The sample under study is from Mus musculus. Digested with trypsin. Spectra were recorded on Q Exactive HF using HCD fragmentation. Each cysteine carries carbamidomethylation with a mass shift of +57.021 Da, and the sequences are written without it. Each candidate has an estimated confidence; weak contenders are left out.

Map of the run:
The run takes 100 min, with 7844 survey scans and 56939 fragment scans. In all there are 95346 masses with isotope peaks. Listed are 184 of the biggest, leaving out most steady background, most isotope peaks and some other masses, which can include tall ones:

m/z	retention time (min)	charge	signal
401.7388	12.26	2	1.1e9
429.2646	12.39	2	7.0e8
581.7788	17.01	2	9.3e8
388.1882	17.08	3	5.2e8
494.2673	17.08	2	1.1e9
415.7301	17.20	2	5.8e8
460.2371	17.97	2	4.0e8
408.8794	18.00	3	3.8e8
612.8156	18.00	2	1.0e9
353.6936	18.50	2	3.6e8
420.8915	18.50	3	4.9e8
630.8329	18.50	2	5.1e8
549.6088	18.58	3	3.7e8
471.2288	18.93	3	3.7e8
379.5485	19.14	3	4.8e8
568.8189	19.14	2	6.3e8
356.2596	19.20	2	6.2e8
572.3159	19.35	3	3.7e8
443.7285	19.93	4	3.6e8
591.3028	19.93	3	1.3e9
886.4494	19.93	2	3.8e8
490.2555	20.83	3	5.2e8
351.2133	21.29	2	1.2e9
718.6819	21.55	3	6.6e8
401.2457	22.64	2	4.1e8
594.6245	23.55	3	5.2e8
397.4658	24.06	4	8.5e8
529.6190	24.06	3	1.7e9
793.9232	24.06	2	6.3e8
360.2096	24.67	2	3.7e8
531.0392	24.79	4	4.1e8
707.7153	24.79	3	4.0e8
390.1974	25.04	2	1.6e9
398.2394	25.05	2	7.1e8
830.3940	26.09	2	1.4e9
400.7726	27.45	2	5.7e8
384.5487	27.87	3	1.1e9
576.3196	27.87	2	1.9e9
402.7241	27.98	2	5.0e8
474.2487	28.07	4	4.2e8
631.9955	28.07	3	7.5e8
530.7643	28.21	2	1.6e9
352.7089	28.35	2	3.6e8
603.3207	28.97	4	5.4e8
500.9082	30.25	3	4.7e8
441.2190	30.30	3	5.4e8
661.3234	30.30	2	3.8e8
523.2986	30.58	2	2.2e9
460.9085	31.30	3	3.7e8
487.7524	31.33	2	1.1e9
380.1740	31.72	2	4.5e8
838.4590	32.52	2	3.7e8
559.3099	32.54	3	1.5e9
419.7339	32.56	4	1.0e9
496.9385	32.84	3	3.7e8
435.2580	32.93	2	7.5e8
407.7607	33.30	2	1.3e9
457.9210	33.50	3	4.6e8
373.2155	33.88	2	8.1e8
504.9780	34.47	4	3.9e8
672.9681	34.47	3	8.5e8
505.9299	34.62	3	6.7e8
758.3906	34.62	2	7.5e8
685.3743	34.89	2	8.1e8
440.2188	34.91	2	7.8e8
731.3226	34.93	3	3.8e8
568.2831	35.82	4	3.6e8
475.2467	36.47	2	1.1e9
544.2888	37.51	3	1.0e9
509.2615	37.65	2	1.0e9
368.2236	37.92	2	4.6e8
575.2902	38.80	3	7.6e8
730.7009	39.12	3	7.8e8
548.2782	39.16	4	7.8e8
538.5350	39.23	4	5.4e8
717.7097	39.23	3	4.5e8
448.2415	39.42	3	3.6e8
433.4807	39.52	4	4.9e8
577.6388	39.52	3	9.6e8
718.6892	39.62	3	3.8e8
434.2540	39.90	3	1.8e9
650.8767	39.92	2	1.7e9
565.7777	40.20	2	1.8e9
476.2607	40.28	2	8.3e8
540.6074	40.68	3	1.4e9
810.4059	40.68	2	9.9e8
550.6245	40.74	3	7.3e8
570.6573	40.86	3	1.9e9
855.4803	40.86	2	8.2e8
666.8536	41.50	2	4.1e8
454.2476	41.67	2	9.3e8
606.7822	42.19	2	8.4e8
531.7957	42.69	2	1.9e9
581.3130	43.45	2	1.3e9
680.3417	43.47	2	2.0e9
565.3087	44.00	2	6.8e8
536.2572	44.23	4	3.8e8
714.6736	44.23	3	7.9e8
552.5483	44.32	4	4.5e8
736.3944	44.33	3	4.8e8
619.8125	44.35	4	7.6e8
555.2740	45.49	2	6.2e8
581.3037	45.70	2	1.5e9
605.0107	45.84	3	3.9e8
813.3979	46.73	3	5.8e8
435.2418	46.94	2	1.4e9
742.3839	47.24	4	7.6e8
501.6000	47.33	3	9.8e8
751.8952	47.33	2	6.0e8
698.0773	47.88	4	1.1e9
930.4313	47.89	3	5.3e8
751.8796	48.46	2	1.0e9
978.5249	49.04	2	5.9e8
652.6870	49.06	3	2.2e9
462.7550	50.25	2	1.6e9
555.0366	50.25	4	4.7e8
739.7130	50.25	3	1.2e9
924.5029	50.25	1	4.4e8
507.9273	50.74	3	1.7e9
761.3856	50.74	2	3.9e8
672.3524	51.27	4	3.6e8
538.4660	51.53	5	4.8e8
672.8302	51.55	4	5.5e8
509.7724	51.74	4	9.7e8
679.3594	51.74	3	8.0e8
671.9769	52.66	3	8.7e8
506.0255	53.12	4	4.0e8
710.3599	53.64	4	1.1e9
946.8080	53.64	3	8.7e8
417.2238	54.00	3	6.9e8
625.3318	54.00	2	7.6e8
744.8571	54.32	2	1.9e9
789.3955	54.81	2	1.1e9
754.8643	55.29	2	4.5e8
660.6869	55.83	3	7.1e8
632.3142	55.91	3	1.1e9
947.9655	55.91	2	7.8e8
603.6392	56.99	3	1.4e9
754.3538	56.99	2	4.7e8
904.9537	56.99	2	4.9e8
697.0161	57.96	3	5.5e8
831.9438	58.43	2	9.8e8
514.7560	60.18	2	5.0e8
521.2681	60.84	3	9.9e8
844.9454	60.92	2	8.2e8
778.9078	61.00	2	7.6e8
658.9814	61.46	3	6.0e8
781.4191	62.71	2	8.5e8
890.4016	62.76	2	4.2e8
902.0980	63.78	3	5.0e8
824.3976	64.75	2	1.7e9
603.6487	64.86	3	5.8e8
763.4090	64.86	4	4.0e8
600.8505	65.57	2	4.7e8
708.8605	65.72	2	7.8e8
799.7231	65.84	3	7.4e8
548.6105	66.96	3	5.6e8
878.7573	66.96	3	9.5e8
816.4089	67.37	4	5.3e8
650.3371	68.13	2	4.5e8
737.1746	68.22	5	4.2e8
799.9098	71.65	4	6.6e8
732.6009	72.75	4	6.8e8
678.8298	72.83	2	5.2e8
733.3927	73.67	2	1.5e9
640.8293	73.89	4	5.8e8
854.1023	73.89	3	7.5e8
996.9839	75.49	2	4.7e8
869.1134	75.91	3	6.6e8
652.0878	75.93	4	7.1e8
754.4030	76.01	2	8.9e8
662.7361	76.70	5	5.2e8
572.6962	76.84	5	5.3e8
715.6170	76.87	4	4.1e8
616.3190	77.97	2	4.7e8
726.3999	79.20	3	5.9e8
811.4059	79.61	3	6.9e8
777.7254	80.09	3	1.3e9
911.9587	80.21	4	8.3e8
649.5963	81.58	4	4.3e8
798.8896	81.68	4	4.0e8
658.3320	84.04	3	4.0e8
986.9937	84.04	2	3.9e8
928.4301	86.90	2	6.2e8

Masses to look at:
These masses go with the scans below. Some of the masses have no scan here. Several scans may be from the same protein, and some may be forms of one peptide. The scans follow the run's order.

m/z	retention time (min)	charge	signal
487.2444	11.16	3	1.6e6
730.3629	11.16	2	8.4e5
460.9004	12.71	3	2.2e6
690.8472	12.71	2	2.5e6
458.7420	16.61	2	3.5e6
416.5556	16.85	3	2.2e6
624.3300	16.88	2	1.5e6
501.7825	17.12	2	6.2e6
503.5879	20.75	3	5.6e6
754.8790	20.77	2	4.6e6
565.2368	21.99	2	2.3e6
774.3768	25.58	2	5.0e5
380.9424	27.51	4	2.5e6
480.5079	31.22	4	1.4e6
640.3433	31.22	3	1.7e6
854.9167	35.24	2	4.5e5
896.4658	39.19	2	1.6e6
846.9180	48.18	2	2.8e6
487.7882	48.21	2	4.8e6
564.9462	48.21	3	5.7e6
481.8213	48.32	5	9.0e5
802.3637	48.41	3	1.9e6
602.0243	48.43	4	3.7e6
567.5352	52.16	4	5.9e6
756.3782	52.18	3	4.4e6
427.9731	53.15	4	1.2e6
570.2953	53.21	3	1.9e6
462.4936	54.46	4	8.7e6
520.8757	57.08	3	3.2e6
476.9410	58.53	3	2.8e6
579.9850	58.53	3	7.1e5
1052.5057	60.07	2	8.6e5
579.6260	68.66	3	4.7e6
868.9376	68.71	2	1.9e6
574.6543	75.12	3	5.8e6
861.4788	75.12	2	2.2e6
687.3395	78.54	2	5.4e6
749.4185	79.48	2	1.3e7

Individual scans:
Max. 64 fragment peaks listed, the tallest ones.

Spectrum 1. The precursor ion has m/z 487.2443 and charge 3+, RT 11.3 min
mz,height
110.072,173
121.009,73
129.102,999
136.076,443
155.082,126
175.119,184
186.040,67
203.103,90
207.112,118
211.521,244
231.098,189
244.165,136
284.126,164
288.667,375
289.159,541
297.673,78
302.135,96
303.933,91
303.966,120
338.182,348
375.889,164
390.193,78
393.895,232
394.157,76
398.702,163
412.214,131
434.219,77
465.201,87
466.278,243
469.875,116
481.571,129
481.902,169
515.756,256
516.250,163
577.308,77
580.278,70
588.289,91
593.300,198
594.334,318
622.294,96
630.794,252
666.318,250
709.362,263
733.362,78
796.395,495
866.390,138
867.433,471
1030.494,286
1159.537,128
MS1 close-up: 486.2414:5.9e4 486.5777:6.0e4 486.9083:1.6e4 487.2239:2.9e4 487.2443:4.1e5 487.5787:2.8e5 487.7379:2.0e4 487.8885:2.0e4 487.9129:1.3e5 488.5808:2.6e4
ID: KATEYASDQKYR
Estimated probability: 0.99
Other contenders: none
Protein: Nebulin (Neb, A0A571BF58)
Ions assigned: 136.076 [imm(Y)] | 175.119 [y1] | 203.103 [int(TE-CO)] | 231.098 [int(TE)] | 284.126 [int(ATE-H2O)] | 289.159 [y4-NH3++] | 297.673 [y4++] | 302.135 [int(ATE)] | 338.182 [y2] | 390.193 [y6-NH3++] | 398.702 [y6++] | 412.214 [b4-H2O] | 434.219 [y7++] | 465.201 [int(ATEY)] | 466.278 [y3] | 481.571 [prec-NH3+++] | 481.902 [prec-NH3+++ 13C] | 515.756 [y8++] | 577.308 [y4-NH3] | 580.278 [y9++] | 593.300 [b5] | 594.334 [y4] | 622.294 [y10-NH3++] | 630.794 [y10++] | 666.318 [y11++] | 709.362 [y5] | 733.362 [b7-H2O] | 796.395 [y6] | 866.390 [b8] | 867.433 [y7] | 1030.494 [y8] | 1159.537 [y9]

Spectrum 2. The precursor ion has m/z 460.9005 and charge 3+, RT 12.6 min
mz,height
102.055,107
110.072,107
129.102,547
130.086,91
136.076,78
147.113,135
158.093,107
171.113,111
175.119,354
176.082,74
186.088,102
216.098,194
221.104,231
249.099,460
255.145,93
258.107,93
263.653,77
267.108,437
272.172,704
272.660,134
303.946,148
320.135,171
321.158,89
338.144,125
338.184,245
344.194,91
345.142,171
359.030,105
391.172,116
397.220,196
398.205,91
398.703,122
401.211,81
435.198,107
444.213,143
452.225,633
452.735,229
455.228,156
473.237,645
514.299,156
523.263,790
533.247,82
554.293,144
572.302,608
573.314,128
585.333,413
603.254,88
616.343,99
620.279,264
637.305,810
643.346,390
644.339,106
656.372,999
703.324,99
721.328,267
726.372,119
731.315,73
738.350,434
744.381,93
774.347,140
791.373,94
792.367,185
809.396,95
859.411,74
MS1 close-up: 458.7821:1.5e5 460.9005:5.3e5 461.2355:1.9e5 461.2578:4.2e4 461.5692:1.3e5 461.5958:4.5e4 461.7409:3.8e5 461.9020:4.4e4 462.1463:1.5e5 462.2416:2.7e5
ID: KSQEVATNANYR
Estimated probability: 0.99
Other contenders: none
Protein: Nebulin (Neb, A0A571BF58)
Ions assigned: 102.055 [imm(E)] | 136.076 [imm(Y)] | 158.093 [y1-NH3] | 171.113 [int(VA)] | 175.119 [y1] | 186.088 [int(NA)] | 216.098 [int(SQ)] | 258.107 [int(QE)] | 321.158 [y2-NH3] | 338.184 [y2] | 344.194 [b3] | 345.142 [int(SQE)] | 435.198 [y3-NH3] | 452.225 [y3] | 455.228 [prec-NH3+++] | 473.237 [b4] | 523.263 [y4] | 554.293 [b5-H2O] | 572.302 [b5] | 620.279 [y5-NH3] | 637.305 [y5] | 643.346 [b6] | 721.328 [y6-NH3] | 726.372 [b7-H2O] | 738.350 [y6] | 744.381 [b7] | 791.373 [y7-H2O] | 792.367 [y7-NH3] | 809.396 [y7]
Likely co-fragmented peptide: EHAALEPR (2+, m/z 461.74): 267.108 [b2] | 272.172 [y2] | 338.144 [b3] | 514.299 [y4] | 585.333 [y5] | 656.372 [y6]

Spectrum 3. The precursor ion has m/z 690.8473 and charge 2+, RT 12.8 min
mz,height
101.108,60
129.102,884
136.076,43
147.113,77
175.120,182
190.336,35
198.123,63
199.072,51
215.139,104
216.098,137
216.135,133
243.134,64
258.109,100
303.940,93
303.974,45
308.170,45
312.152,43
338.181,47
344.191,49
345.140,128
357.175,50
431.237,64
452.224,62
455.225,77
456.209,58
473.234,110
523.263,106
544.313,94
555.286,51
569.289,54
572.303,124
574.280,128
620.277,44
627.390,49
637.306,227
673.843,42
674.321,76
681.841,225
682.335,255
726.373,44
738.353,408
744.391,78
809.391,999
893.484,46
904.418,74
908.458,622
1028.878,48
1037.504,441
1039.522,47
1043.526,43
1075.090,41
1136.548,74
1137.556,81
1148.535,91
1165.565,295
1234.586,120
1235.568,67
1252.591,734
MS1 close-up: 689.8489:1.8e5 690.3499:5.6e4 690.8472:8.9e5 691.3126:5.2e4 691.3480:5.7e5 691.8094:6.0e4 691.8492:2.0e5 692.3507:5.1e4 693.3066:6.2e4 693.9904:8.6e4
The same neutral mass as scan 2, in a different charge state and at about the same time. The peaks in common include scan 2's b7, y1, y2, y3, y4, y5, y6 and y7.
ID: KSQEVATNANYR
Estimated probability: 0.99
Other contenders: none
Protein: Nebulin (Neb, A0A571BF58)
Ions assigned: 101.108 [a1] | 136.076 [imm(Y)] | 175.120 [y1] | 198.123 [b2-H2O] | 216.098 [int(SQ)] | 216.135 [b2] | 258.109 [int(QE)] | 338.181 [y2] | 344.191 [b3] | 345.140 [int(SQE)] | 357.175 [int(QEV)] | 452.224 [y3] | 455.225 [b4-H2O] | 456.209 [b4-NH3] | 473.234 [b4] | 523.263 [y4] | 544.313 [a5] | 555.286 [b5-NH3] | 572.303 [b5] | 574.280 [y10-H2O++] | 620.277 [y5-NH3] | 637.306 [y5] | 681.841 [prec-H2O++] | 682.335 [prec-NH3++] | 726.373 [b7-H2O] | 738.353 [y6] | 744.391 [b7] | 809.391 [y7] | 908.458 [y8] | 1037.504 [y9] | 1043.526 [b10] | 1148.535 [y10-NH3] | 1165.565 [y10] | 1234.586 [y11-H2O] | 1235.568 [y11-NH3] | 1252.591 [y11]

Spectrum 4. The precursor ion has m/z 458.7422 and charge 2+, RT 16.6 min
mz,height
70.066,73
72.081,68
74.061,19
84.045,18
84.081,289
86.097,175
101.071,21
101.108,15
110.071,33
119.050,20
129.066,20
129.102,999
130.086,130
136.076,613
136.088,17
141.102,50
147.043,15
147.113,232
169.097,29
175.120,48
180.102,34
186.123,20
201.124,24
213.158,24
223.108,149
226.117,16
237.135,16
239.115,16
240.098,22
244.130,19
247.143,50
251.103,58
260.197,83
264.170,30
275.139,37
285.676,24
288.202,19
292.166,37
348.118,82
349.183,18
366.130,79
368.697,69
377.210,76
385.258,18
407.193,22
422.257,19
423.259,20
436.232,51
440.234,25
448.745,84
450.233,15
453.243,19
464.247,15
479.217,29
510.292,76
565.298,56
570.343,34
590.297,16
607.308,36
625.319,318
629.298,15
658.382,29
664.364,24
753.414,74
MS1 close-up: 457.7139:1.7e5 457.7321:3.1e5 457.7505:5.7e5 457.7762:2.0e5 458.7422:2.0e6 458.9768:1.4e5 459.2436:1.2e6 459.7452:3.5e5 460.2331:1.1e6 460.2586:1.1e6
ID: YKDSYLK
Estimated probability: 0.99
Other contenders: none
Protein: Nebulin (Neb, A0A571BF58)
Ions assigned: 84.081 [imm(K-NH3)] | 86.097 [imm(L/I)] | 101.108 [imm(K)] | 129.102 [y1-H2O] | 130.086 [y1-NH3] | 136.076 [imm(Y)] | 147.113 [y1] | 223.108 [int(SY-CO)] | 244.130 [int(KD)] | 251.103 [int(SY)] | 260.197 [y2] | 264.170 [a2] | 275.139 [b2-NH3] | 292.166 [b2] | 348.118 [int(DSY-H2O)] | 366.130 [int(DSY)] | 368.697 [y6-NH3++] | 377.210 [y6++] | 407.193 [b3] | 423.259 [y3] | 450.233 [prec-NH3++] | 479.217 [int(DSYL)] | 510.292 [y4] | 607.308 [y5-H2O] | 625.319 [y5] | 753.414 [y6]

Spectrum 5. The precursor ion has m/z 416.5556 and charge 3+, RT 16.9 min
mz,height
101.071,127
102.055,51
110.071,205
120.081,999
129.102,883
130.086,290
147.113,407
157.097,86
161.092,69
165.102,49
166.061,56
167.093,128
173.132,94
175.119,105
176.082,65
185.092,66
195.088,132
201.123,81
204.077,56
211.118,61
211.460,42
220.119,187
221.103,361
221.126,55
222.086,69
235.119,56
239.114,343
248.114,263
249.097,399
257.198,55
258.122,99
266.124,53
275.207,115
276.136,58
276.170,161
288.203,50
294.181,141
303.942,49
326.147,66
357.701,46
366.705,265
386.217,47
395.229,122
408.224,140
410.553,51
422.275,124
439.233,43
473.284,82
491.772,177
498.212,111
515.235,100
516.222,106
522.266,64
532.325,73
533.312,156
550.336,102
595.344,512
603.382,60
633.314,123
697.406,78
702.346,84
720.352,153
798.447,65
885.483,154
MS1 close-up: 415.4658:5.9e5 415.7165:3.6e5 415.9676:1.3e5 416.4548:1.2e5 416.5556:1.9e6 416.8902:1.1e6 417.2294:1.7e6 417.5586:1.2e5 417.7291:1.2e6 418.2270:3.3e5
ID: QHPSTFQFKK
Estimated probability: 0.99
Other contenders: none
Protein: Nebulin (Neb, A0A571BF58)
Ions assigned: 101.071 [a1] | 110.071 [imm(H)] | 120.081 [imm(F)] | 129.102 [y1-H2O] | 130.086 [y1-NH3] | 147.113 [y1] | 248.114 [b2-H2O] | 249.097 [b2-NH3] | 257.198 [y2-H2O] | 266.124 [b2] | 275.207 [y2] | 276.136 [b5++] | 410.553 [prec-H2O+++] | 422.275 [y3] | 491.772 [y8++] | 532.325 [y4-H2O] | 533.312 [y4-NH3] | 550.336 [y4] | 697.406 [y5] | 798.447 [y6] | 885.483 [y7]
Likely co-fragmented peptide: THSITFK (2+, m/z 417.23): 239.114 [b2] | 294.181 [y2] | 326.147 [b3] | 395.229 [y3] | 439.233 [b4] | 595.344 [y5]

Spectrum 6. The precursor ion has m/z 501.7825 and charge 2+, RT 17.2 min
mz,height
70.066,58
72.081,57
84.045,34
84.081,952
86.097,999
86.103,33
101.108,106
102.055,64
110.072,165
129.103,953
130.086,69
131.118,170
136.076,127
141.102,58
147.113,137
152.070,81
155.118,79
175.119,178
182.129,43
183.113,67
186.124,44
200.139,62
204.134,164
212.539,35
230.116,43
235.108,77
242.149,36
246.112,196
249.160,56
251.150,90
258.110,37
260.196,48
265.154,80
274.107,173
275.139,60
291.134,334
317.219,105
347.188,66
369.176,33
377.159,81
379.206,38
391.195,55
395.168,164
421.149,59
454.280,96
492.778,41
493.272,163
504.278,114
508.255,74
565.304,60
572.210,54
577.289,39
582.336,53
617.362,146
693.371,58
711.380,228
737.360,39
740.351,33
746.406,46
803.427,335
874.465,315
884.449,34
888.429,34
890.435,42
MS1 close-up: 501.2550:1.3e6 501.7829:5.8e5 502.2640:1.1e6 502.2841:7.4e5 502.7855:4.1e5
ID: KAGEILSER
Estimated probability: 0.99
Other contenders: none
Protein: Nebulin (Neb, A0A571BF58)
Ions assigned: 84.045 [imm(E-H2O)] | 84.081 [imm(K-NH3)] | 86.097 [imm(L/I)] | 101.108 [a1] | 102.055 [imm(E)] | 175.119 [y1] | 182.129 [b2-H2O] | 183.113 [b2-NH3] | 200.139 [b2] | 258.110 [int(AGE)] | 369.176 [b4-NH3] | 391.195 [y3] | 492.778 [prec-H2O++] | 493.272 [prec-NH3++] | 504.278 [y4] | 617.362 [y5] | 746.406 [y6] | 803.427 [y7] | 874.465 [y8]

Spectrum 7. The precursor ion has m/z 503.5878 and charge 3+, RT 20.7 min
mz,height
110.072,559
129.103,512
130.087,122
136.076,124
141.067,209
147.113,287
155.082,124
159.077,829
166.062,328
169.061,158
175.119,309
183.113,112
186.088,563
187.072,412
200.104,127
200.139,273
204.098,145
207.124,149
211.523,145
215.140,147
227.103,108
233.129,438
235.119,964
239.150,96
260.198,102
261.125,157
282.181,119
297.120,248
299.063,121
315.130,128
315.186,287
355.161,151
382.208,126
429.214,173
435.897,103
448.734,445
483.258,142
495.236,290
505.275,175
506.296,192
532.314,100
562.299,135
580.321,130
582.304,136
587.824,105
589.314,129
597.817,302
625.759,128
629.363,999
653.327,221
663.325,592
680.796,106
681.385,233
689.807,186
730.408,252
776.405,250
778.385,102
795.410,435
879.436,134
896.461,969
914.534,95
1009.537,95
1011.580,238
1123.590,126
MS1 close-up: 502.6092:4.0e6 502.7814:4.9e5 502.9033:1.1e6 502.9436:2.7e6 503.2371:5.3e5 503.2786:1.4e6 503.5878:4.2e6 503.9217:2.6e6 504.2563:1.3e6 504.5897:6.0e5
ID: DAQANITNTNYKR
Estimated probability: 0.99
Other contenders: none
Protein: Nebulin (Neb, A0A571BF58)
Ions assigned: 136.076 [imm(Y)] | 159.077 [a2] | 169.061 [b2-H2O] | 175.119 [y1] | 187.072 [b2] | 297.120 [b3-H2O] | 315.130 [b3] | 448.734 [y7++] | 505.275 [y8++] | 562.299 [y9++] | 580.321 [y4] | 597.817 [y10++] | 653.327 [y11-NH3++] | 778.385 [y6-NH3] | 795.410 [y6] | 879.436 [y7-NH3] | 896.461 [y7] | 1009.537 [y8] | 1123.590 [y9]
Likely co-fragmented peptide: PHPYPALTPEQKK (3+, m/z 502.61): 147.113 [y1] | 235.119 [b2] | 495.236 [b4] | 532.314 [y4] | 629.363 [y5] | 663.325 [b6] | 730.408 [y6] | 776.405 [b7] | 914.534 [y8] | 1011.580 [y9]

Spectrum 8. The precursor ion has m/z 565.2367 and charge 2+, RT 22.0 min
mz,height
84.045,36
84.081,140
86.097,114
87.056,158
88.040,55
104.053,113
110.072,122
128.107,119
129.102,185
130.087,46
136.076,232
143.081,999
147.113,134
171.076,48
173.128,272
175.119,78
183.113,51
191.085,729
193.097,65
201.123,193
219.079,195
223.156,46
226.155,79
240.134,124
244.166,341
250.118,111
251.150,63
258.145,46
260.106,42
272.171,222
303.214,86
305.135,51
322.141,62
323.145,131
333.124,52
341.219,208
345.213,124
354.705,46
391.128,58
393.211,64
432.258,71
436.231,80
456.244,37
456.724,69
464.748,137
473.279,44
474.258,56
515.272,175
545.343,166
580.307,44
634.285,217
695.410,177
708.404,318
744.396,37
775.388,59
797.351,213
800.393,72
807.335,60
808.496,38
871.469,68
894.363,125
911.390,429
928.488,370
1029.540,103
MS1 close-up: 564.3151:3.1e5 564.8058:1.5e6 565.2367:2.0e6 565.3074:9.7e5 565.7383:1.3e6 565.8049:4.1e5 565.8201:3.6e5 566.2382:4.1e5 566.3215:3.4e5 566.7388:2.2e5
ID: SMNYCETPK
Estimated probability: 0.99
Other contenders: none
Protein: Nebulin (Neb, A0A571BF58)
Ions assigned: 84.045 [imm(E-H2O)] | 84.081 [imm(K-NH3)] | 87.056 [imm(N)] | 104.053 [imm(M)] | 129.102 [y1-H2O] | 130.087 [y1-NH3] | 136.076 [imm(Y)] | 147.113 [y1] | 191.085 [a2] | 219.079 [b2] | 226.155 [y2-H2O] | 244.166 [y2] | 333.124 [b3] | 345.213 [y3] | 391.128 [int(CET)] | 456.244 [y4-H2O] | 474.258 [y4] | 634.285 [y5] | 797.351 [y6] | 894.363 [y7-NH3] | 911.390 [y7]
Likely co-fragmented peptide: VTGYYIERK (2+, m/z 564.81): 201.123 [b2] | 258.145 [b3] | 303.214 [y2] | 432.258 [y3] | 545.343 [y4] | 708.404 [y5] | 871.469 [y6] | 928.488 [y7] | 1029.540 [y8]

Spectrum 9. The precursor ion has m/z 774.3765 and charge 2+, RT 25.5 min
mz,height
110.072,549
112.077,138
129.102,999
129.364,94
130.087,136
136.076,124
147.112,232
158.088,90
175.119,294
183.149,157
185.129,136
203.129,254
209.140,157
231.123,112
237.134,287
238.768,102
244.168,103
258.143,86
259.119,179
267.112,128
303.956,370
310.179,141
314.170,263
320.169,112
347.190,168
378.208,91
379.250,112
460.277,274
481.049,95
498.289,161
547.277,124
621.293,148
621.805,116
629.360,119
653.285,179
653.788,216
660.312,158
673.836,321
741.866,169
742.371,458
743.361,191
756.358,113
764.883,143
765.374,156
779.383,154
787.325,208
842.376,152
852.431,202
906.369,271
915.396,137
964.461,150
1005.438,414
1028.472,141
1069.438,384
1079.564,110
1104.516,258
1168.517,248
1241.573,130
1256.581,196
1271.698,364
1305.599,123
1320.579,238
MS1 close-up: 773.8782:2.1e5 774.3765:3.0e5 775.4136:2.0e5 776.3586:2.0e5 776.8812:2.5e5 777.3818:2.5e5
ID: KVYELQSENM[Oxidation]YK
Estimated probability: 0.90
Other contenders: none
Protein: Nebulin (Neb, A0A571BF58)
Ions assigned: 129.102 [y1-H2O] | 130.087 [y1-NH3] | 136.076 [imm(Y)] | 147.112 [y1] | 310.179 [y2] | 742.371 [prec-CH4SO++] | 765.374 [prec-H2O++] | 787.325 [y6] | 915.396 [y7] | 1028.472 [y8] | 1256.581 [y10-CH4SO] | 1320.579 [y10]

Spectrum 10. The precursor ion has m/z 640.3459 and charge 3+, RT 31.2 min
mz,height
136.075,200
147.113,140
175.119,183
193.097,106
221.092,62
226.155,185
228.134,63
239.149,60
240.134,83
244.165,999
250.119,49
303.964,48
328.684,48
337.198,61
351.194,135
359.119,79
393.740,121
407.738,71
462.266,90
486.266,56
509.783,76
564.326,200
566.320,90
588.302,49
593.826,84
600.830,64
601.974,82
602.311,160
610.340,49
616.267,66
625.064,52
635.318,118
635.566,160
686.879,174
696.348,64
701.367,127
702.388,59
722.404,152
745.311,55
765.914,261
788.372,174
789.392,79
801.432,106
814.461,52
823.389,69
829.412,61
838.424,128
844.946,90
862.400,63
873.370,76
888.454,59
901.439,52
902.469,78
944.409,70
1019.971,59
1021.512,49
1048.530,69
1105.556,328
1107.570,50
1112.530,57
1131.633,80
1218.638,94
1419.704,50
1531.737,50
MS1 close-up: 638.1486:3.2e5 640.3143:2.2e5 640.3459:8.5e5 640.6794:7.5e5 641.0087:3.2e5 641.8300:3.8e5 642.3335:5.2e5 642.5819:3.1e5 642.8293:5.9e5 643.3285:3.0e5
ID: KQLGHHIGFLSVQDDPK
Estimated probability: 0.90
Other contenders: none
Protein: Nebulin (Neb, A0A571BF58)
Ions assigned: 147.113 [y1] | 226.155 [y2-H2O] | 228.134 [int(VQ)] | 239.149 [b2-H2O] | 240.134 [b2-NH3] | 244.165 [y2] | 351.194 [b6++] | 359.119 [int(QDD)] | 407.738 [b7++] | 509.783 [b9++] | 564.326 [b5] | 566.320 [b10++] | 600.830 [b11-H2O++] | 788.372 [y7] | 814.461 [b7] | 829.412 [b15-H2O++] | 838.424 [b15++] | 1048.530 [y9] | 1105.556 [y10] | 1131.633 [b10] | 1218.638 [y11] | 1531.737 [y14-H2O]
Likely co-fragmented peptide: GYNAQEYYDR (2+, m/z 639.77): 175.119 [y1] | 221.092 [b2] | 616.267 [y4] | 745.311 [y5] | 873.370 [y6] | 944.409 [y7]

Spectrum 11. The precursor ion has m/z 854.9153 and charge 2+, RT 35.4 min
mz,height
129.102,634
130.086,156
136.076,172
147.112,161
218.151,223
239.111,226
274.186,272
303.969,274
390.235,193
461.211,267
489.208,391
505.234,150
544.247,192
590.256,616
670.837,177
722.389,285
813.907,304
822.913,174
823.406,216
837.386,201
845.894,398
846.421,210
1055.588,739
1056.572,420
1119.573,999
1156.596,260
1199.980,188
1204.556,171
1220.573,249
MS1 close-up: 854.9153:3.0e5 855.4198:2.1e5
ID: TSYHTPADM[Oxidation]LSVTAAK
Estimated probability: 0.90
Other contenders: none
Protein: Nebulin (Neb, A0A571BF58)
Ions assigned: 129.102 [y1-H2O] | 130.086 [y1-NH3] | 136.076 [imm(Y)] | 147.112 [y1] | 218.151 [y2] | 390.235 [y4] | 461.211 [a4] | 489.208 [b4] | 544.247 [int(PADM[Oxidation]L)] | 590.256 [b5] | 670.837 [y13-NH3++] | 822.913 [prec-CH4SO++] | 1119.573 [y11]

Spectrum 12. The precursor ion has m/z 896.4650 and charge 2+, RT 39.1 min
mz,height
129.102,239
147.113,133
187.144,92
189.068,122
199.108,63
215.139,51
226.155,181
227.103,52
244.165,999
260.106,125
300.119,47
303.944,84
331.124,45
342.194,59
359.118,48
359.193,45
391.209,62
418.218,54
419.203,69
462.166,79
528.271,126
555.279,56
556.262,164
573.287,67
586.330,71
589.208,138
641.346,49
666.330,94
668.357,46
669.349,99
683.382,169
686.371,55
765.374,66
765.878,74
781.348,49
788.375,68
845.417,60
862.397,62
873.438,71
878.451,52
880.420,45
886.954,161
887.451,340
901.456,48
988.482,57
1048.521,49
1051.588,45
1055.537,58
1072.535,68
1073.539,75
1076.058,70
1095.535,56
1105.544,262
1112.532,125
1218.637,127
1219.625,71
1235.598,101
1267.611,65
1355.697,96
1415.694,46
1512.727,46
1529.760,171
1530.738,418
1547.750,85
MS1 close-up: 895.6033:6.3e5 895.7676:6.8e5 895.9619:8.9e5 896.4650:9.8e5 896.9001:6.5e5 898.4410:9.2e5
ID: QLGHHIGFLSVQDDPK via the M+1 peak
Estimated probability: 0.99
Other contenders: none
Protein: Nebulin (Neb, A0A571BF58)
Ions assigned: 129.102 [y1-H2O] | 147.113 [y1] | 226.155 [y2-H2O] | 244.165 [y2] | 359.118 [int(QDD)] | 359.193 [y3] | 418.218 [b4-H2O] | 419.203 [b4-NH3] | 555.279 [b5-H2O] | 556.262 [b5-NH3] | 573.287 [b5] | 586.330 [b11-H2O++] | 668.357 [b6-H2O] | 669.349 [b6-NH3] | 686.371 [b6] | 765.374 [b14-H2O++] | 765.878 [b14-NH3++] | 788.375 [y7] | 873.438 [b8-NH3] | 886.954 [prec-H2O++] | 887.451 [prec-NH3++] | 901.456 [y8] | 1048.521 [y9] | 1073.539 [b10-NH3] | 1105.544 [y10] | 1218.637 [y11] | 1355.697 [y12] | 1415.694 [b13-NH3] | 1529.760 [b14-H2O] | 1530.738 [b14-NH3] | 1547.750 [b14]

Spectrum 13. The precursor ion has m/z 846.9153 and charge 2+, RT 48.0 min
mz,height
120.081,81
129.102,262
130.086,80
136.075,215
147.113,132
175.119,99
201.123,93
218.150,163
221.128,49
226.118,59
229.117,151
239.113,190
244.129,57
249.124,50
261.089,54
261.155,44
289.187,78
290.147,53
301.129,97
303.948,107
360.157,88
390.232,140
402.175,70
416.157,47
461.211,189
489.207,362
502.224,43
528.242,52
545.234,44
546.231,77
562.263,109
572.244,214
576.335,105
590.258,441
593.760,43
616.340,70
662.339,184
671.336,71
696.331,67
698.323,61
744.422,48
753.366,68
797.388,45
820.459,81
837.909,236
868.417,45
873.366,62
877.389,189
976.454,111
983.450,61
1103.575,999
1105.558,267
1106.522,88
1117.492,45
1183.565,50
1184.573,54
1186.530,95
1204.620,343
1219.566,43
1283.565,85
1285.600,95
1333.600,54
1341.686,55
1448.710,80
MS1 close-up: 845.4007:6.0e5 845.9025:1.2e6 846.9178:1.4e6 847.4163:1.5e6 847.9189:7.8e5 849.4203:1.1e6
Compared with scan 11, this peptide measures about 16.00 Da lighter. The peaks in common include that scan's b4, b5, y1, y2 and y4. Moved by the same mass: that scan's y11 to 1103.575.
ID: TSYHTPADMLSVTAAK
Estimated probability: 0.99
Other contenders: none
Protein: Nebulin (Neb, A0A571BF58)
Ions assigned: 129.102 [y1-H2O] | 130.086 [y1-NH3] | 136.075 [imm(Y)] | 147.113 [y1] | 201.123 [y2-NH3] | 218.150 [y2] | 226.118 [int(TAA-H2O)] | 239.113 [int(HT)] | 244.129 [int(TAA)] | 289.187 [y3] | 301.129 [int(YH)] | 360.157 [int(DML)] | 390.232 [y4] | 402.175 [int(YHT)] | 461.211 [a4] | 489.207 [b4] | 562.263 [a5] | 572.244 [b5-H2O] | 576.335 [y6] | 590.258 [b5] | 593.760 [b11-H2O++] | 662.339 [y13-H2O++] | 671.336 [y13++] | 820.459 [y8] | 837.909 [prec-H2O++] | 873.366 [b8] | 1103.575 [y11] | 1117.492 [b10] | 1186.530 [b11-H2O] | 1204.620 [y12] | 1285.600 [b12-H2O] | 1341.686 [y13]

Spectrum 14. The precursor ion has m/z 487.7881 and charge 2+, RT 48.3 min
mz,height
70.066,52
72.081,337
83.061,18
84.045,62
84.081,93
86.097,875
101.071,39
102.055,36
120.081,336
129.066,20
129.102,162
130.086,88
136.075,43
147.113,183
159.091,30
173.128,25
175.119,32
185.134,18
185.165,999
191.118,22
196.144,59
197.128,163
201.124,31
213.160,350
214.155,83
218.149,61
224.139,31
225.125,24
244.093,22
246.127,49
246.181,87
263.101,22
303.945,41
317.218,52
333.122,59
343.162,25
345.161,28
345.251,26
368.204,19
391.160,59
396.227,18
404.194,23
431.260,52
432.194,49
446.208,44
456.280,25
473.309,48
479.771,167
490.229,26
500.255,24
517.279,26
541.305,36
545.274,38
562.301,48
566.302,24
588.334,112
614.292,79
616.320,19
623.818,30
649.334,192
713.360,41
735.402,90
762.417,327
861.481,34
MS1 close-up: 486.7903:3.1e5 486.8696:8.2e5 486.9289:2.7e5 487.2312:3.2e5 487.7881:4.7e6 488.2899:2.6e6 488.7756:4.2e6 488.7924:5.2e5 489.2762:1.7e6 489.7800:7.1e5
ID: LVLSMNVAK
Estimated probability: 0.99
Other contenders: none
Protein: Nebulin (Neb, A0A571BF58)
Ions assigned: 72.081 [imm(V)] | 84.081 [imm(K-NH3)] | 86.097 [imm(L/I)] | 129.102 [y1-H2O] | 130.086 [y1-NH3] | 147.113 [y1] | 185.165 [a2] | 201.124 [y2-NH3] | 213.160 [b2] | 218.149 [y2] | 317.218 [y3] | 333.122 [int(SMN)] | 345.161 [int(MNV)] | 431.260 [y4] | 432.194 [int(SMNV)] | 446.208 [int(LSMN)] | 545.274 [y5-NH3] | 562.301 [y5] | 649.334 [y6] | 762.417 [y7] | 861.481 [y8]

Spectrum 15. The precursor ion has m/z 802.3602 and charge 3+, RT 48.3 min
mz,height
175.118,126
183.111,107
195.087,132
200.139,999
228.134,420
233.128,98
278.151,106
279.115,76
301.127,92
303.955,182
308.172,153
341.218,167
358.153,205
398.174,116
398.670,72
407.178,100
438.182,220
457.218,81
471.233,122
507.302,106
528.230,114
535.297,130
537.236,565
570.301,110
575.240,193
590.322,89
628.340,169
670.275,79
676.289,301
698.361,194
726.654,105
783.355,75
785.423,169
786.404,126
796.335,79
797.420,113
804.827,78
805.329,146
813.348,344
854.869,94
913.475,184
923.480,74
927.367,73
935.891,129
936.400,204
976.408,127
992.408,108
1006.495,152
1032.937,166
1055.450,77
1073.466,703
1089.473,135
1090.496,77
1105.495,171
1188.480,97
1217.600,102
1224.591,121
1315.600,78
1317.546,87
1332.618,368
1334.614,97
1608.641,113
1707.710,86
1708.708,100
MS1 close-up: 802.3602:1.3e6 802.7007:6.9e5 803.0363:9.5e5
ID: NILGHYVGSFEDPYHTHCMK
Estimated probability: 0.90
Other contenders: none
Protein: Nebulin (Neb, A0A571BF58)
Ions assigned: 195.087 [int(GH)] | 200.139 [a2] | 228.134 [b2] | 278.151 [y2] | 301.127 [int(HY)] | 308.172 [int(LGH)] | 341.218 [b3] | 358.153 [int(GHY)] | 398.174 [y6-H2O++] | 398.670 [y6-NH3++] | 407.178 [y6++] | 438.182 [y3] | 457.218 [int(GHYV)] | 471.233 [int(LGHY)] | 507.302 [a5] | 528.230 [y8-H2O++] | 535.297 [b5] | 537.236 [y8++] | 575.240 [y4] | 676.289 [y5] | 698.361 [b6] | 726.654 [y18+++] | 796.335 [y6-NH3] | 797.420 [b7] | 804.827 [y13++] | 805.329 [y13++ 13C] | 813.348 [y6] | 923.480 [b9-H2O] | 927.367 [y15-NH3++] | 935.891 [y15++] | 936.400 [y15++ 13C] | 976.408 [y7] | 1032.937 [y17++] | 1055.450 [y8-H2O] | 1073.466 [y8] | 1089.473 [y18++] | 1188.480 [y9] | 1217.600 [b11] | 1315.600 [b12-NH3] | 1317.546 [y10] | 1332.618 [b12] | 1608.641 [y13] | 1707.710 [y14] | 1708.708 [y14 13C]

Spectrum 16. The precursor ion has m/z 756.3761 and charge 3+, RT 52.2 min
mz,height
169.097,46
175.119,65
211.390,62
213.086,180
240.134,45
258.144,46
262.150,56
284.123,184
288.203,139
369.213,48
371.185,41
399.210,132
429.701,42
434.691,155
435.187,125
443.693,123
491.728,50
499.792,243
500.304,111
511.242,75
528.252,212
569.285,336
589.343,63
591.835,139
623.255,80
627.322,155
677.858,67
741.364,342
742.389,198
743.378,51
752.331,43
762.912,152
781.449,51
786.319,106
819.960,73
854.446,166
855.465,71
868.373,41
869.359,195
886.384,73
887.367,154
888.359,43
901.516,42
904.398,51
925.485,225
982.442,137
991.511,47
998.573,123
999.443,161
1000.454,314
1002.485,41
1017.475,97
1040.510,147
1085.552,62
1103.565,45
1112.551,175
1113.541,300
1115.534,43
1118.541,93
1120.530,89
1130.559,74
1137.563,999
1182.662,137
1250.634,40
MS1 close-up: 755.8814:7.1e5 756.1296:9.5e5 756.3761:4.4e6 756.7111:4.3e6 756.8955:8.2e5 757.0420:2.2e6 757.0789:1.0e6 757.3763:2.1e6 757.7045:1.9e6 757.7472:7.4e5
ID: QPYHNYTLLPDALNVEHSR
Estimated probability: 0.99
Other contenders: none
Protein: Nebulin (Neb, A0A571BF58)
Ions assigned: 175.119 [y1] | 213.086 [int(PD)] | 262.150 [y2] | 284.123 [int(PDA)] | 371.185 [y6++] | 399.210 [y3] | 443.693 [b7-H2O++] | 528.252 [y4] | 569.285 [y10++] | 623.255 [b5-NH3] | 627.322 [y5] | 741.364 [y6] | 786.319 [b6-NH3] | 854.446 [y7] | 886.384 [b7-H2O] | 887.367 [b7-NH3] | 904.398 [b7] | 925.485 [y8] | 1000.454 [b8-NH3] | 1017.475 [b8] | 1040.510 [y9] | 1112.551 [b9-H2O] | 1113.541 [b9-NH3] | 1120.530 [y10-NH3] | 1130.559 [b9] | 1137.563 [y10]

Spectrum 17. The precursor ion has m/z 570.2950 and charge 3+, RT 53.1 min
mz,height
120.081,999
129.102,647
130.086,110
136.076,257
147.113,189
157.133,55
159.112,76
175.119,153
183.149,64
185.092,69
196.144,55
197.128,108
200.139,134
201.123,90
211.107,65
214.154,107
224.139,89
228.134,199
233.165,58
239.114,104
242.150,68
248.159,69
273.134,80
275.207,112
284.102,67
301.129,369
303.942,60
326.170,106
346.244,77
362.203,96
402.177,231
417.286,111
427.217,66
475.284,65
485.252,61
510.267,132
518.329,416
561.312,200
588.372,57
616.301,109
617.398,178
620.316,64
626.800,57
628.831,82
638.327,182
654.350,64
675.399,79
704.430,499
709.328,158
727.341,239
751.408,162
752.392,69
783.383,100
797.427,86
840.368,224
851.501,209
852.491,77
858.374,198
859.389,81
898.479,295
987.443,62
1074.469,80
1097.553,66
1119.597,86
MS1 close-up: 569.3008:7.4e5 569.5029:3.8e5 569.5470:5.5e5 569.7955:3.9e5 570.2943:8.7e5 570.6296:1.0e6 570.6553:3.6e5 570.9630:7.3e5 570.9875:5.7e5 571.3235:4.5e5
ID: YHTPLDMFSVTAAKK
Estimated probability: 0.99
Other contenders: none
Protein: Nebulin (Neb, A0A571BF58)
Ions assigned: 120.081 [imm(F)] | 129.102 [y1-H2O] | 130.086 [y1-NH3] | 136.076 [imm(Y)] | 147.113 [y1] | 200.139 [int(AK)] | 201.123 [int(VT)] | 239.114 [int(HT)] | 273.134 [a2] | 275.207 [y2] | 301.129 [b2] | 326.170 [int(PLD)] | 346.244 [y3] | 402.177 [b3] | 417.286 [y4] | 427.217 [int(TPLD)] | 518.329 [y5] | 617.398 [y6] | 654.350 [y12++] | 704.430 [y7] | 709.328 [b6-H2O] | 727.341 [b6] | 840.368 [b7-H2O] | 851.501 [y8] | 858.374 [b7] | 987.443 [b8-H2O] | 1074.469 [b9-H2O]

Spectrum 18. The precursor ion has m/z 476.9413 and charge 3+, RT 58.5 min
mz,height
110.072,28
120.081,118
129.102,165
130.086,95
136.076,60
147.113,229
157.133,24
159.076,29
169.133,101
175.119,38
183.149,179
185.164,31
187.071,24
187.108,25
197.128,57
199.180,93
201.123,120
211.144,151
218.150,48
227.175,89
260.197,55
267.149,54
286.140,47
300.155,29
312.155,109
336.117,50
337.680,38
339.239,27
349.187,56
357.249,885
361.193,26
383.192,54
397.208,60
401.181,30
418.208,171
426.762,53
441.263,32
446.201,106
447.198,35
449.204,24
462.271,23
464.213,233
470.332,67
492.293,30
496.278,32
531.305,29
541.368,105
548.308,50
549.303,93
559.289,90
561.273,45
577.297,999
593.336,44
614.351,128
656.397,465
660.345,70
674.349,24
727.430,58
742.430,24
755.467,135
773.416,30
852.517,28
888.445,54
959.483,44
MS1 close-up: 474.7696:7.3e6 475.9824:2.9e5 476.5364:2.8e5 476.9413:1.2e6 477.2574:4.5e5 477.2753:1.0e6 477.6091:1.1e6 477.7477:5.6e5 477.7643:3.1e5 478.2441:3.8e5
ID: KGYDLPVDAIPIK
Estimated probability: 0.99
Other contenders: none
Protein: Nebulin (Neb, A0A571BF58)
Ions assigned: 129.102 [y1-H2O] | 130.086 [y1-NH3] | 136.076 [imm(Y)] | 147.113 [y1] | 159.076 [int(DA-CO)] | 169.133 [int(PV-CO)] | 183.149 [int(LP-CO)] | 187.071 [int(DA)] | 197.128 [int(PV)] | 211.144 [int(LP)] | 260.197 [y2] | 286.140 [int(VDA)] | 300.155 [int(DAI)] | 312.155 [int(PVD)] | 336.117 [int(GYD)] | 337.680 [b6++] | 339.239 [y3-H2O] | 349.187 [b3] | 357.249 [y3] | 383.192 [int(PVDA)] | 397.208 [int(DAIP)] | 426.762 [y8++] | 446.201 [b4-H2O] | 449.204 [int(GYDL)] | 464.213 [b4] | 470.332 [y4] | 496.278 [int(PVDAI)] | 541.368 [y5] | 549.303 [a5] | 559.289 [b5-H2O] | 577.297 [b5] | 656.397 [y6] | 674.349 [b6] | 755.467 [y7] | 773.416 [b7] | 852.517 [y8] | 888.445 [b8] | 959.483 [b9]

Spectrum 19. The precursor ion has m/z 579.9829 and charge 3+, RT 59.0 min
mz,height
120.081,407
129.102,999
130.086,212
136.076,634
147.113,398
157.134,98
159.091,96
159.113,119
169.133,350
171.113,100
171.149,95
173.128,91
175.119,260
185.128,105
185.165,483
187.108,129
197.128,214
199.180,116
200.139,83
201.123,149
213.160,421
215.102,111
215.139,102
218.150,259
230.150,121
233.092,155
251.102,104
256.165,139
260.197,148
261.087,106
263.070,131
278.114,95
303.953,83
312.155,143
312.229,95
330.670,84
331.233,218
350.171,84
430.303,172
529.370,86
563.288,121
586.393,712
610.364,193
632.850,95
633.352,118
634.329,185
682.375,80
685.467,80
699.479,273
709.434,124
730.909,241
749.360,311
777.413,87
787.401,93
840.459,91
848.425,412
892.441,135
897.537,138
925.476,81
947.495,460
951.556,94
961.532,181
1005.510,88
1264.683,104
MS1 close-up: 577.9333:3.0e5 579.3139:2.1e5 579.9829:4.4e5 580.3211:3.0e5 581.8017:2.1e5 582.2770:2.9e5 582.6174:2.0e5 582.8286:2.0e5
ID: TKYTSPVDM[Oxidation]LGVVLAK
Estimated probability: 0.90
Other contenders: none
Protein: Nebulin (Neb, A0A571BF58)
Ions assigned: 129.102 [y1-H2O] | 130.086 [y1-NH3] | 136.076 [imm(Y)] | 147.113 [y1] | 200.139 [y2-H2O] | 201.123 [y2-NH3] | 218.150 [y2] | 230.150 [b2] | 256.165 [int(GVV)] | 312.155 [int(PVD)] | 312.229 [int(VVL)] | 330.670 [b6-H2O++] | 331.233 [y3] | 430.303 [y4] | 529.370 [y5] | 563.288 [b5-H2O] | 586.393 [y6] | 699.479 [y7] | 777.413 [b7] | 892.441 [b8] | 897.537 [y9-CH4SO] | 961.532 [y9]

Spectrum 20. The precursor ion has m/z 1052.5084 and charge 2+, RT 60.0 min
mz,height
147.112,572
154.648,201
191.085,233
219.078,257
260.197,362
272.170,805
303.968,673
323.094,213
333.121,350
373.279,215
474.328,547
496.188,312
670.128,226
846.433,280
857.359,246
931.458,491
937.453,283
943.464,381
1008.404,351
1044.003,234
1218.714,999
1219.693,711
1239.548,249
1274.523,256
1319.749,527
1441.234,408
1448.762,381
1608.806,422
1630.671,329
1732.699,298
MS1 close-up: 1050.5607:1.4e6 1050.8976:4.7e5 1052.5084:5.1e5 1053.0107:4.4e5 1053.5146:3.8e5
Relative to scan 8, the neutral mass is about 974.54 Da heavier. Shared peaks include that scan's b2, b3 and y1. Shifted by that mass: scan 8's y2 to 1218.714 (y10 here), y3 to 1319.749 (y11 here), y5 to 1608.806 (y13 here).
ID: SMNYCETPKYQLDTLLK
Estimated probability: 0.99
Other contenders: none
Protein: Nebulin (Neb, A0A571BF58)
Ions assigned: 147.112 [y1] | 191.085 [a2] | 219.078 [b2] | 260.197 [y2] | 333.121 [b3] | 373.279 [y3] | 474.328 [y4] | 496.188 [b4] | 857.359 [b14-H2O++] | 943.464 [y15++] | 1044.003 [prec-NH3++] | 1218.714 [y10] | 1274.523 [b10] | 1319.749 [y11] | 1608.806 [y13] | 1630.671 [b13]

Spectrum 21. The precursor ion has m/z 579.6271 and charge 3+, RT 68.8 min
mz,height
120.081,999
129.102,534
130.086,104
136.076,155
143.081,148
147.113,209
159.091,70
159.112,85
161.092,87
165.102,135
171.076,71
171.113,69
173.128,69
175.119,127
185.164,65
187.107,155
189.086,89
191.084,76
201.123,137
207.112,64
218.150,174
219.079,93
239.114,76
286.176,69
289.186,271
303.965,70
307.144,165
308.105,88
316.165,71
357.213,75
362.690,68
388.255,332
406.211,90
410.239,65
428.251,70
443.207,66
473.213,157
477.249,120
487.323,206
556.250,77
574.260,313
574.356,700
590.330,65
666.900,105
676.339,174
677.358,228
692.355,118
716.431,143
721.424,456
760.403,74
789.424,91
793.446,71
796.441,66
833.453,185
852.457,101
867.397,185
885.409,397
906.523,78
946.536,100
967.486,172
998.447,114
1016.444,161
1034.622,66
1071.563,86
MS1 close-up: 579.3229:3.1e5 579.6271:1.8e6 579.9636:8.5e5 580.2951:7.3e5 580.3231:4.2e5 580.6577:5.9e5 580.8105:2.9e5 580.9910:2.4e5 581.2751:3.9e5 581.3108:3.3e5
ID: TSFHTPVDMFSVVAAK
Estimated probability: 0.99
Other contenders: none
Protein: Nebulin (Neb, A0A571BF58)
Ions assigned: 120.081 [imm(F)] | 129.102 [y1-H2O] | 130.086 [y1-NH3] | 143.081 [int(AA)] | 147.113 [y1] | 159.112 [int(SV-CO)] | 161.092 [a2] | 171.076 [b2-H2O] | 171.113 [int(VA)] | 187.107 [int(SV)] | 189.086 [b2] | 201.123 [y2-NH3] | 218.150 [y2] | 239.114 [int(HT)] | 286.176 [int(SVV)] | 289.186 [y3] | 357.213 [int(SVVA)] | 388.255 [y4] | 443.207 [b8++] | 473.213 [b4] | 487.323 [y5] | 556.250 [b5-H2O] | 574.260 [b5] | 574.356 [y6] | 692.355 [y13-H2O++] | 721.424 [y7] | 852.457 [y8] | 867.397 [b8-H2O] | 885.409 [b8] | 967.486 [y9] | 998.447 [b9-H2O] | 1016.444 [b9]
Likely co-fragmented peptide: SKFGANAILGVSLAVCK (3+, m/z 578.99): 307.144 [y2] | 406.211 [y3] | 477.249 [y4] | 590.330 [y5] | 676.339 [b7] | 789.424 [b8] | 833.453 [y8] | 946.536 [y9]

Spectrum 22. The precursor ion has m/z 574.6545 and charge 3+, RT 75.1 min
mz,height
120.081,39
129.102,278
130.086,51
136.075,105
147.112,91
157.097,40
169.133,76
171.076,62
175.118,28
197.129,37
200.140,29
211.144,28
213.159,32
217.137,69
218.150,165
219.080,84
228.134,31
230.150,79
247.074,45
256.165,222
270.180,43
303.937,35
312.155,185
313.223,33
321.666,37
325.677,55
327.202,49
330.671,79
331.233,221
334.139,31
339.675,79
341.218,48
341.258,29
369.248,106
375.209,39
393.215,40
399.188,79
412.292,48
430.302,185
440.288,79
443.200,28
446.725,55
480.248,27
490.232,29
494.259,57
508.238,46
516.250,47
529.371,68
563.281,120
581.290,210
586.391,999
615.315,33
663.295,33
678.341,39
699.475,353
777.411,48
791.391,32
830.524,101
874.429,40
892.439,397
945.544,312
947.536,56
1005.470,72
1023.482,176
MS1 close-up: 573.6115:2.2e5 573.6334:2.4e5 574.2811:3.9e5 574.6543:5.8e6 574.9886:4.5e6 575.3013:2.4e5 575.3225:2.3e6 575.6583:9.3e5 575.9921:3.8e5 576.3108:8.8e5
Compared with scan 19, this peptide measures about 15.99 Da lighter. Shared peaks include scan 19's b8, y1, y2, y3, y4, y5, y6 and y7. Shifted by that mass: that scan's y9 to 945.544.
ID: TKYTSPVDMLGVVLAK
Estimated probability: 0.99
Other contenders: none
Protein: Nebulin (Neb, A0A571BF58)
Ions assigned: 129.102 [y1-H2O] | 130.086 [y1-NH3] | 136.075 [imm(Y)] | 147.112 [y1] | 157.097 [int(GV)] | 169.133 [int(PV-CO)] | 197.129 [int(PV)] | 200.140 [y2-H2O] | 213.159 [int(VL)] | 218.150 [y2] | 219.080 [int(DM-CO)] | 230.150 [b2] | 247.074 [int(DM)] | 256.165 [int(GVV)] | 270.180 [int(LGV)] | 312.155 [int(PVD)] | 313.223 [y3-H2O] | 330.671 [b6-H2O++] | 331.233 [y3] | 339.675 [b6++] | 369.248 [int(LGVV)] | 393.215 [b3] | 399.188 [int(SPVD)] | 412.292 [y4-H2O] | 430.302 [y4] | 446.725 [b8++] | 480.248 [int(KYTS)] | 494.259 [b4] | 529.371 [y5] | 563.281 [b5-H2O] | 581.290 [b5] | 586.391 [y6] | 678.341 [b6] | 699.475 [y7] | 777.411 [b7] | 830.524 [y8] | 874.429 [b8-H2O] | 892.439 [b8] | 945.544 [y9] | 1005.470 [b9-H2O] | 1023.482 [b9]

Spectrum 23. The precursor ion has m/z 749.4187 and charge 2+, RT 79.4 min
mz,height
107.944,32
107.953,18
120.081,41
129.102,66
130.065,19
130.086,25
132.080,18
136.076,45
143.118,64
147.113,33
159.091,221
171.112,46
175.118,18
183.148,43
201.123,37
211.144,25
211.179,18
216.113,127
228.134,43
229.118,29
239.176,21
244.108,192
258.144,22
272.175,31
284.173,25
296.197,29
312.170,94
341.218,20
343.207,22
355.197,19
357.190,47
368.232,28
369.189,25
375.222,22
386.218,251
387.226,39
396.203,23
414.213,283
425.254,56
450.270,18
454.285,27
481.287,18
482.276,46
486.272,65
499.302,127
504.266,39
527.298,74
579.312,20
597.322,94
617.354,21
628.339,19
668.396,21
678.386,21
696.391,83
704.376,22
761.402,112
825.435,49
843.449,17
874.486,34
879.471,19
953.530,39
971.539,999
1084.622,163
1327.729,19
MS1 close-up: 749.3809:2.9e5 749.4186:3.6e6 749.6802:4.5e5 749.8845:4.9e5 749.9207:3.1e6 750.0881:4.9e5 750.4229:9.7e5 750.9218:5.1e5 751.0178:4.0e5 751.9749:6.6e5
ID: GIGWIPIGSLEVEK
Estimated probability: 0.99
Other contenders: none
Protein: Nebulin (Neb, A0A571BF58)
Ions assigned: 129.102 [y1-H2O] | 130.086 [y1-NH3] | 143.118 [a2] | 147.113 [y1] | 159.091 [imm(W)] | 171.112 [b2] | 183.148 [int(IP-CO)] | 201.123 [int(SL)] | 211.144 [int(IP)] | 216.113 [int(GW-CO)] | 228.134 [b3] | 229.118 [int(EV)] | 244.108 [int(GW)] | 258.144 [y2-H2O] | 355.197 [int(PIGS)] | 357.190 [int(IGW)] | 375.222 [y3] | 386.218 [a4] | 396.203 [b4-H2O] | 414.213 [b4] | 486.272 [y9++] | 499.302 [a5] | 504.266 [y4] | 527.298 [b5] | 597.322 [int(PIGSLE)] | 617.354 [y5] | 704.376 [y6] | 761.402 [y7] | 874.486 [y8] | 953.530 [y9-H2O] | 971.539 [y9] | 1084.622 [y10] | 1327.729 [y12]

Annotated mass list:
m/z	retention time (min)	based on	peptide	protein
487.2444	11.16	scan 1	KATEYASDQKYR	Neb
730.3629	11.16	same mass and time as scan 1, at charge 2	KATEYASDQKYR	Neb
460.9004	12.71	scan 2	KSQEVATNANYR	Neb
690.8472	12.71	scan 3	KSQEVATNANYR	Neb
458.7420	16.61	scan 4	YKDSYLK	Neb
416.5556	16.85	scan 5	QHPSTFQFKK	Neb
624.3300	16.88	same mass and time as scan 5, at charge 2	QHPSTFQFKK	Neb
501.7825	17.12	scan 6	KAGEILSER	Neb
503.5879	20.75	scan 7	DAQANITNTNYKR	Neb
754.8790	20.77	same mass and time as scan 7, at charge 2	DAQANITNTNYKR	Neb
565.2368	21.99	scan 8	SMNYCETPK	Neb
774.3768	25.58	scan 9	KVYELQSENM[Oxidation]YK	Neb
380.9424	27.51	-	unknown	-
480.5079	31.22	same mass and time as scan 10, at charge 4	KQLGHHIGFLSVQDDPK	Neb
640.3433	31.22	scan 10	KQLGHHIGFLSVQDDPK	Neb
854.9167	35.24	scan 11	TSYHTPADM[Oxidation]LSVTAAK	Neb
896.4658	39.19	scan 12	QLGHHIGFLSVQDDPK via the M+1 peak	Neb
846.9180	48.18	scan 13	TSYHTPADMLSVTAAK	Neb
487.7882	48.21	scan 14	LVLSMNVAK	Neb
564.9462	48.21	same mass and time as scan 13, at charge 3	TSYHTPADMLSVTAAK	Neb
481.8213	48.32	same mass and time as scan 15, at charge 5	NILGHYVGSFEDPYHTHCMK	Neb
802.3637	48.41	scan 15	NILGHYVGSFEDPYHTHCMK	Neb
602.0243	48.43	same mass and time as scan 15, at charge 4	NILGHYVGSFEDPYHTHCMK	Neb
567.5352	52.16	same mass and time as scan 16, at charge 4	QPYHNYTLLPDALNVEHSR	Neb
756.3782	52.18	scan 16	QPYHNYTLLPDALNVEHSR	Neb
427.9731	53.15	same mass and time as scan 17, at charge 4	YHTPLDMFSVTAAKK	Neb
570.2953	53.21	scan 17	YHTPLDMFSVTAAKK	Neb
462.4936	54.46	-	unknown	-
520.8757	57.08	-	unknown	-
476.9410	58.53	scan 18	KGYDLPVDAIPIK	Neb
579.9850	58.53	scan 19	TKYTSPVDM[Oxidation]LGVVLAK	Neb
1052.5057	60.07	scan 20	SMNYCETPKYQLDTLLK	Neb
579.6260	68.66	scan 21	TSFHTPVDMFSVVAAK	Neb
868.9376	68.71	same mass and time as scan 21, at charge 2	TSFHTPVDMFSVVAAK	Neb
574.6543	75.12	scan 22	TKYTSPVDMLGVVLAK	Neb
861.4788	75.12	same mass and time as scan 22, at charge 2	TKYTSPVDMLGVVLAK	Neb
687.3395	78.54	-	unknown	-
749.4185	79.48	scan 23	GIGWIPIGSLEVEK	Neb

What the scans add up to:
- Scans 1, 2, 3, 4, 5, 6, 7, 8, 9, 10, 11, 12, 13, 14, 15, 16, 17, 18, 19, 20, 21, 22 and 23: 20 peptides of Nebulin (Neb, A0A571BF58). These scans cover residues 417-443, 641-657, 1441-1454, 1620-1634, 1646-1664, 1701-1709, 1862-1889, 2106-2134, 2189-2210, 2309-2334, 2350-2365, 2397-2408 and 2520-2532 of its 7523 residues.